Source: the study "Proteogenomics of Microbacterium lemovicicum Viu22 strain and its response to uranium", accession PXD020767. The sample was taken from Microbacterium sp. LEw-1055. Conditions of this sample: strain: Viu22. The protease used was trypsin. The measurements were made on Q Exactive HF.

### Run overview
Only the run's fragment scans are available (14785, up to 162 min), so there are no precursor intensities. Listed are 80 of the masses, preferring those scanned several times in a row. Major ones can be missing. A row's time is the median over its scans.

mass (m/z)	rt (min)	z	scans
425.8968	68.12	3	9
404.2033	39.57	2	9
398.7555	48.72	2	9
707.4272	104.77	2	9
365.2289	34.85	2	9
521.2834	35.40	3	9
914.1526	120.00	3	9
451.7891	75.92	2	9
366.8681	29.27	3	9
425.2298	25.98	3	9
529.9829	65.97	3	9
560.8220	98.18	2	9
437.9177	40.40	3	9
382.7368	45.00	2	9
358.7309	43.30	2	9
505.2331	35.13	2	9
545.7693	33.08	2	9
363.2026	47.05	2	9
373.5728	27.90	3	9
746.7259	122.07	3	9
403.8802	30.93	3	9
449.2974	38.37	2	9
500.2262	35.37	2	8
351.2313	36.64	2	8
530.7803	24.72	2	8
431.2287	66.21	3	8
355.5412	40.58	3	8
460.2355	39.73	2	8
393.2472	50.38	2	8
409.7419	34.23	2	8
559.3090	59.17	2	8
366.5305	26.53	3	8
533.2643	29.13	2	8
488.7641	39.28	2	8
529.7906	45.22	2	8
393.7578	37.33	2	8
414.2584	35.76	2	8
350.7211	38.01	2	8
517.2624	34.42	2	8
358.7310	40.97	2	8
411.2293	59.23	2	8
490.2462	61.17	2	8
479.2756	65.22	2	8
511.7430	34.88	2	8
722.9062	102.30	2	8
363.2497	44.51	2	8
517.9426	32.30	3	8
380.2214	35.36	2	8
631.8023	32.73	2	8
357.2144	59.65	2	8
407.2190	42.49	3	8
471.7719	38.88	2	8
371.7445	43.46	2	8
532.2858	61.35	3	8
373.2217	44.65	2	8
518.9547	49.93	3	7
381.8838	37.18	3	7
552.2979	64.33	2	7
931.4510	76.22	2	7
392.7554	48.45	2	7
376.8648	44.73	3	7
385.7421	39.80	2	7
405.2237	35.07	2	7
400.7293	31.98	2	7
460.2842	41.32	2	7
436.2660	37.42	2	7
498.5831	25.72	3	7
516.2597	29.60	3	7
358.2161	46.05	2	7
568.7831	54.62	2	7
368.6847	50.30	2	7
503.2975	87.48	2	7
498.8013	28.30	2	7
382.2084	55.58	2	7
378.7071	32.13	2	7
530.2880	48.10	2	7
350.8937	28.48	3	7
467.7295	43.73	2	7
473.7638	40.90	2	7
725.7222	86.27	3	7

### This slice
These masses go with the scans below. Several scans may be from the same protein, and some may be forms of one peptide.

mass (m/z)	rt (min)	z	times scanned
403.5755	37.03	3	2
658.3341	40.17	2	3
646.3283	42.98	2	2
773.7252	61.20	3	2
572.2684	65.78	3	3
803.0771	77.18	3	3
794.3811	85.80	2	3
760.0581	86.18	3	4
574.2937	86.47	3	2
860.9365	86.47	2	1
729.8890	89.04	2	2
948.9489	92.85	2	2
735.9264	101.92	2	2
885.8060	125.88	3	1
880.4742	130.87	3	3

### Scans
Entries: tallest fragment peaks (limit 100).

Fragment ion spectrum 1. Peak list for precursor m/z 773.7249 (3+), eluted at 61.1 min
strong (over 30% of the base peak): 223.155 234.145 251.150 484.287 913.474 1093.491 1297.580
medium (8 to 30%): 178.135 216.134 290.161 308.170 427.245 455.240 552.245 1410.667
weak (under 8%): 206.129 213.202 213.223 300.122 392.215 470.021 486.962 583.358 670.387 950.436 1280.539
Peak assignments:
  234.145 y2 +SK
  392.215 y4 +GT
  552.245 y5 +C[+57.0215]
  484.287 b4
  583.358 b5 +V
  670.387 b6 +S
  913.474 b8 +QD
  216.134 y2-H2O
Candidate peptides:
1) RLVDVSQDVIIREEDC[+57.0215]GTSK, strong, 90%
Protein: DNA-directed RNA polymerase subunit beta' (rpoC, A0A4Y3QLJ9, Microbacterium testaceum)

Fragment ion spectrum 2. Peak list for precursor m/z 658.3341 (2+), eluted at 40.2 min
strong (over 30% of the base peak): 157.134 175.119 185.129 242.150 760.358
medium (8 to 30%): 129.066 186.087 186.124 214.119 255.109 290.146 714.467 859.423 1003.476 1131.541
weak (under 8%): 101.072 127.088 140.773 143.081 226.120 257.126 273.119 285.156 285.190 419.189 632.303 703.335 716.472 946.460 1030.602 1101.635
Peak assignments:
  175.119 y1 +R
  290.146 y2 +D
  419.189 y3 +E
  632.303 y5 +NV
  703.335 y6 +A
  760.358 y7 +G
  859.423 y8 +V
  946.460 y9 +S
  1003.476 y10 +G
  1131.541 y12 +GA
  185.129 b2 +AI
  242.150 b3 +G
  273.119 y2-NH3
  157.134 a2
  101.072 internal-GA-CO
  129.066 internal-GA
  186.087 internal-AN
  186.124 internal-NV-CO
  214.119 internal-NV
  285.156 internal-ANV
Candidate peptides:
1) AIGAGSVGANVEDR, very strong, 99%

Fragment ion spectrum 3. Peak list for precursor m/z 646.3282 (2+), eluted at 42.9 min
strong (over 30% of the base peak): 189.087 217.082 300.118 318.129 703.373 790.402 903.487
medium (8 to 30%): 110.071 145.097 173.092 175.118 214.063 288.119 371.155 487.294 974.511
Peak assignments:
  175.118 y1 +R
  487.294 y4 +QIA
  703.373 y6 +TD
  790.402 y7 +S
  903.487 y8 +L
  974.511 y9 +A
  217.082 b2 +TD
  318.129 b3 +T
  300.118 b3-H2O
  371.155 b4-H2O
  189.087 a2
  145.097 internal-TA-CO
  173.092 internal-TA
  288.119 internal-DTA
Candidate peptides:
1) TDTALSTDQIAR, very strong, 99%

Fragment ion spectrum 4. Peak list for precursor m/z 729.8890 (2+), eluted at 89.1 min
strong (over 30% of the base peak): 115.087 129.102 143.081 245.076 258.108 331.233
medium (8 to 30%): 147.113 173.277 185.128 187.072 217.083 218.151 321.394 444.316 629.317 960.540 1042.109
Peak assignments:
  147.113 y1 +K
  218.151 y2 +A
  331.233 y3 +L
  444.316 y4 +L
  143.081 b2 +AA
  258.108 b3 +D
  129.102 y1-H2O
  115.087 a2
  185.128 internal-LA
  187.072 internal-AD
  217.083 internal-DT
  245.076 internal-DE
Candidate peptides:
1) AADELDADTLLLAK, strong, 90%

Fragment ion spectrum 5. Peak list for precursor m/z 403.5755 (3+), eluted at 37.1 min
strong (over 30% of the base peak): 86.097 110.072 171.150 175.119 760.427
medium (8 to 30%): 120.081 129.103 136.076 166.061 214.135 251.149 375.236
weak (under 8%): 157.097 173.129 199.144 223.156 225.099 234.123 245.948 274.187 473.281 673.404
Peak assignments:
  175.119 y1 +R
  274.187 y2 +V
  375.236 y3 +T
  673.404 y6 +ANI
  760.427 y7 +S
  199.144 b2 +VV
  171.150 a2
  223.156 internal-IH-CO
  225.099 internal-HS
  251.149 internal-IH
  86.097 immonium L/I
  110.072 immonium H
Candidate peptides:
1) VVIHSANITVR, very strong, 99%

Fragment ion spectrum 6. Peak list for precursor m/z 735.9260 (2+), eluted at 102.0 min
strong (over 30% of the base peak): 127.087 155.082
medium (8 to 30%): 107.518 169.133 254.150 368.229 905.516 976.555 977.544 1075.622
Peak assignments:
  905.516 y8
  976.555 y9 +A
  1075.622 y10 +V
  155.082 b2 +GP
  254.150 b3 +V
  127.087 a2
Candidate peptides:
1) GPVAAVAYQLVGGLR, strong, 90%

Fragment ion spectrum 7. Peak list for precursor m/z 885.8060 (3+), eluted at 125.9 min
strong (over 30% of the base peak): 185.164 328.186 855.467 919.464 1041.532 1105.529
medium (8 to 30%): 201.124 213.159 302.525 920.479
Peak assignments:
  919.464 y8
  1105.529 y10 +GE
  213.159 b2 +IV
  328.186 b3 +D
  855.467 y8-CH4SO
  1041.532 y10-CH4SO
  185.164 a2
  201.124 internal-SI
Candidate peptides:
1) IVDIGEAVGIIAAQSIGEPGTQLTM[+15.9949]R, very weak, 30%
2) LVDIGEAVGIIAAQSIGEPGTQLTM[+15.9949]R, very weak, 30%
Protein: DNA-directed RNA polymerase subunit beta' (rpoC, A0A4Y3QLJ9, Microbacterium testaceum), if the peptide is right

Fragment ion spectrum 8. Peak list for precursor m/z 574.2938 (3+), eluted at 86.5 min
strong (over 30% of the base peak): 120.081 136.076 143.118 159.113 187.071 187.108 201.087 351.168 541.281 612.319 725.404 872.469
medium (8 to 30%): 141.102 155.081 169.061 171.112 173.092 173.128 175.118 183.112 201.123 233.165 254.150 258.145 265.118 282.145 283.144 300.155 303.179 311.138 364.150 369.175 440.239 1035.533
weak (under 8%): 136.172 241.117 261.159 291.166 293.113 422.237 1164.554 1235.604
Peak assignments:
  175.118 y1 +R
  303.179 y3 +GA
  440.239 y4 +H
  541.281 y5 +T
  612.319 y6 +A
  725.404 y7 +I
  872.469 y8 +F
  1035.533 y9 +Y
  1235.604 y11 +AE
  187.071 b2 +EG
  300.155 b3 +L
  169.061 b2-H2O
  282.145 b3-H2O
  369.175 b4-H2O
  143.118 internal-GL-CO
  155.081 internal-AT-H2O
  159.113 internal-SV-CO
  171.112 internal-GL
  173.092 internal-AT
  173.128 internal-LS-CO
  183.112 internal-LS-H2O
  187.108 internal-SV
  201.087 internal-AE
  201.123 internal-LS
  233.165 internal-FI-CO
  258.145 internal-GLS
  261.159 internal-FI
  265.118 internal-EY-CO
  283.144 internal-YF-CO
  293.113 internal-EY
  311.138 internal-YF
  364.150 internal-AEY
  120.081 immonium F
  136.076 immonium Y
Candidate peptides:
1) EGLSVAEYFIATHGAR, very strong, 99%
Protein: DNA-directed RNA polymerase subunit beta' (rpoC, A0A4Y3QLJ9, Microbacterium testaceum)

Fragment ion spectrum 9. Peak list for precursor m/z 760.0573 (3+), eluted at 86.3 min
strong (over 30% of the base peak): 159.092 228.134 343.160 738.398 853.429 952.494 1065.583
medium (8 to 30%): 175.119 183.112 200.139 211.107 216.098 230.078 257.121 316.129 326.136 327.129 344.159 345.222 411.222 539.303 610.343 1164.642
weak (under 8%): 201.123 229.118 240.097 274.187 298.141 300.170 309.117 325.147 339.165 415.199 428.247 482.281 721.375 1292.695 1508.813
Peak assignments:
  175.119 y1 +R
  274.187 y2 +V
  345.222 y3 +A
  482.281 y4 +H
  539.303 y5 +G
  610.343 y6 +A
  738.398 y7 +Q
  853.429 y8 +D
  952.494 y9 +V
  1065.583 y10 +L
  1164.642 y11 +V
  1292.695 y12 +Q
  228.134 b2 +LN
  343.160 b3 +D
  721.375 y7-NH3
  211.107 b2-NH3
  325.147 b3-H2O
  326.136 b3-NH3
  200.139 a2
  201.123 internal-DL-CO
  216.098 internal-SQ
  229.118 internal-DL
  230.078 internal-ND
  300.170 internal-LW
  316.129 internal-WE
  415.199 internal-DLW
  159.092 immonium W
Candidate peptides:
1) LNDLWESQQVLVDQAGHAVR, very strong, 99%

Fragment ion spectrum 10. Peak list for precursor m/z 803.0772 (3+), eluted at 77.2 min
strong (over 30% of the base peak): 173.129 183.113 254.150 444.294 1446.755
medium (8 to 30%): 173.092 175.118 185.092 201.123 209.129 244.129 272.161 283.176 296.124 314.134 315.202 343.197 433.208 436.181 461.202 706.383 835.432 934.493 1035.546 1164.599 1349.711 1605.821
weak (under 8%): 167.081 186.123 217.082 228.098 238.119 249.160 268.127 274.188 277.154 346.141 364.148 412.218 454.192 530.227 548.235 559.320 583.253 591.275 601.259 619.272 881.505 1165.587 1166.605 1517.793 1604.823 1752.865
Peak assignments:
  175.118 y1 +R
  274.188 y2 +V
  444.294 y4 +AV
  559.320 y5 +D
  706.383 y6 +F
  835.432 y7 +E
  934.493 y8 +V
  1035.546 y9 +T
  1164.599 y10 +E
  1349.711 y12 +GK
  1446.755 y13 +P
  1517.793 y14 +A
  1604.823 y15 +S
  201.123 b2 +VT
  272.161 b3 +A
  343.197 b4 +A
  183.113 b2-H2O
  254.150 b3-H2O
  173.129 a2
  315.202 a4
  167.081 internal-PS-H2O
  173.092 internal-TA
  185.092 internal-PS
  186.123 internal-GK
  217.082 internal-SE
  244.129 internal-TAA
  283.176 internal-PGK
  296.124 internal-PSE-H2O
  314.134 internal-PSE
  346.141 internal-SEF-H2O
  364.148 internal-SEF
  412.218 internal-PGKE
  433.208 internal-FDAV
  461.202 internal-PSEF
  548.235 internal-PSEFS
  619.272 internal-PSEFSA
Candidate peptides:
1) VTAAPSEFSAPGKETVEFDAVVR, very strong, 99%

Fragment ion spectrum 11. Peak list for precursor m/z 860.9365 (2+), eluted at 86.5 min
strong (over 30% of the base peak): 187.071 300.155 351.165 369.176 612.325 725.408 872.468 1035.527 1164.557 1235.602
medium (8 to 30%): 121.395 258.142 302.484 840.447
Same neutral mass as scan 8, at another charge and at about the same time. Shared peaks include that scan's b2, b3, y6, y7, y8, y9 and y11.
Peak assignments:
  612.325 y6
  725.408 y7 +I
  872.468 y8 +F
  1035.527 y9 +Y
  1164.557 y10 +E
  1235.602 y11 +A
  187.071 b2 +EG
  300.155 b3 +L
  369.176 b4-H2O
  258.142 internal-GLS
Candidate peptides:
1) EGLSVAEYFIATHGAR, very strong, 99%
Protein: DNA-directed RNA polymerase subunit beta' (rpoC, A0A4Y3QLJ9, Microbacterium testaceum)

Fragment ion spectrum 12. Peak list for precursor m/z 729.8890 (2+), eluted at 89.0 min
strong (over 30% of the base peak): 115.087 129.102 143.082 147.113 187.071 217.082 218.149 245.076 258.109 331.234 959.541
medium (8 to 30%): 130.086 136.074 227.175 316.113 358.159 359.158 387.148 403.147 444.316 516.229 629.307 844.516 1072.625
Same precursor as scan 4 and at about the same time. The peaks in common include scan 4's b2, b3, y1, y2, y3 and y4.
Peak assignments:
  147.113 y1 +K
  218.149 y2 +A
  331.234 y3 +L
  444.316 y4 +L
  844.516 y8
  959.541 y9 +D
  1072.625 y10 +L
  143.082 b2 +AA
  258.109 b3 +D
  387.148 b4 +E
  129.102 y1-H2O
  130.086 y1-NH3
  115.087 a2
  359.158 a4
  187.071 internal-AD
  217.082 internal-DT
  227.175 internal-LL
  245.076 internal-DE
  316.113 internal-ADE
  358.159 internal-DEL
  403.147 internal-DADT
Candidate peptides:
1) AADELDADTLLLAK, very strong, 99%

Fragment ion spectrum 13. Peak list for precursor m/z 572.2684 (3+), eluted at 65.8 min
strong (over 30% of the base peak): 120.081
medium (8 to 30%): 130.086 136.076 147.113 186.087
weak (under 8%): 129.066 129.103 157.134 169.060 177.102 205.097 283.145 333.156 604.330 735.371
Peak assignments:
  147.113 y1 +K
  604.330 y6
  735.371 y7 +M
  205.097 b2 +FG
  333.156 b3 +Q
  129.103 y1-H2O
  130.086 y1-NH3
  177.102 a2
  129.066 internal-GA
  186.087 internal-GQ
  120.081 immonium F
  136.076 immonium Y
Candidate peptides:
1) FGQYFEAHMGAESIK, strong, 90%
Protein: DNA-directed RNA polymerase subunit beta' (rpoC, A0A4Y3QLJ9, Microbacterium testaceum)

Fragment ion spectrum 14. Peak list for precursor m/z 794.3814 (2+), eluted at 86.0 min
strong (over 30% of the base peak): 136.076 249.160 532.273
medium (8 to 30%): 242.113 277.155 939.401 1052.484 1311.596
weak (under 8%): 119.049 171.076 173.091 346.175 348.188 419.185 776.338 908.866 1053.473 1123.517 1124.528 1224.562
Peak assignments:
  419.185 y3 +RED
  532.273 y4 +L
  776.338 y6 +ED
  939.401 y7 +Y
  1052.484 y8 +L
  1123.517 y9 +A
  1224.562 y10 +T
  1311.596 y11 +S
  277.155 b2 +YL
  346.175 b3-H2O
  249.160 a2
  173.091 internal-TA
  348.188 internal-ALY
  136.076 immonium Y
  1124.528 y9 isotope
Candidate peptides:
1) YLSTALYEDLRED, very strong, 99%

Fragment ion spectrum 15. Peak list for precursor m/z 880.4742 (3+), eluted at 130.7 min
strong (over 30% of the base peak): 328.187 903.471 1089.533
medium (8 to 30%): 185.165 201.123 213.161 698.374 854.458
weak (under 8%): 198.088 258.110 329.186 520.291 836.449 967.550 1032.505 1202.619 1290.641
Peak assignments:
  520.291 y4
  903.471 y8
  1032.505 y9 +E
  1089.533 y10 +G
  1202.619 y11 +I
  213.161 b2 +IV
  328.187 b3 +D
  698.374 b7
  854.458 b9 +VG
  967.550 b10 +I
  836.449 b9-H2O
  185.165 a2
  201.123 internal-SI
  258.110 internal-GEA
Candidate peptides:
1) IVDIGEAVGIIAAQSIGEPGTQLTMR, weak, 45%
2) LVDIGEAVGIIAAQSIGEPGTQLTMR, weak, 45%
Protein: DNA-directed RNA polymerase subunit beta' (rpoC, A0A4Y3QLJ9, Microbacterium testaceum)

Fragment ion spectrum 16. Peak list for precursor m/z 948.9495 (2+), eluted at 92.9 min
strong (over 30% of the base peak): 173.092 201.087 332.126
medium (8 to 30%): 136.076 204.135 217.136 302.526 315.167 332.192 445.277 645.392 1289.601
Peak assignments:
  204.135 y2 +GK
  332.192 y3 +Q
  445.277 y4 +I
  645.392 y6 +SI
  201.087 b2 +AE
  332.126 b3 +M
  315.167 y3-NH3
  173.092 a2
  136.076 immonium Y
Candidate peptides:
1) AEMLYDDDADLSIIQGK, strong, 90%

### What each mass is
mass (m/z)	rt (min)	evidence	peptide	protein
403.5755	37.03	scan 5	VVIHSANITVR	-
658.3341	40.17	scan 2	AIGAGSVGANVEDR	-
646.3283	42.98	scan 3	TDTALSTDQIAR	-
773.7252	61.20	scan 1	RLVDVSQDVIIREEDC[+57.0215]GTSK	rpoC
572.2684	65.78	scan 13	FGQYFEAHMGAESIK	rpoC
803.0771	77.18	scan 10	VTAAPSEFSAPGKETVEFDAVVR	-
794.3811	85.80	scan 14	YLSTALYEDLRED	-
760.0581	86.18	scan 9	LNDLWESQQVLVDQAGHAVR	-
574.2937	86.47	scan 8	EGLSVAEYFIATHGAR	rpoC
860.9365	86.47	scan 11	EGLSVAEYFIATHGAR	rpoC
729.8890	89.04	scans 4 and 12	AADELDADTLLLAK	-
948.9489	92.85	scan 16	AEMLYDDDADLSIIQGK	-
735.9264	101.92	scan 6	GPVAAVAYQLVGGLR	-
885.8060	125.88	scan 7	IVDIGEAVGIIAAQSIGEPGTQLTM[+15.9949]R (only a guess)	rpoC, if the peptide is right
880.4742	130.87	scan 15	IVDIGEAVGIIAAQSIGEPGTQLTMR (I or L uncertain)	rpoC

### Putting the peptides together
- Scans 1, 8, 11, 13 and 15: 4 peptides of DNA-directed RNA polymerase subunit beta' (rpoC, A0A4Y3QLJ9, Microbacterium testaceum). These scans cover residues 248-262, 825-840, 859-878 and 971-996 of its 1291 residues. Scan 7 may belong here too.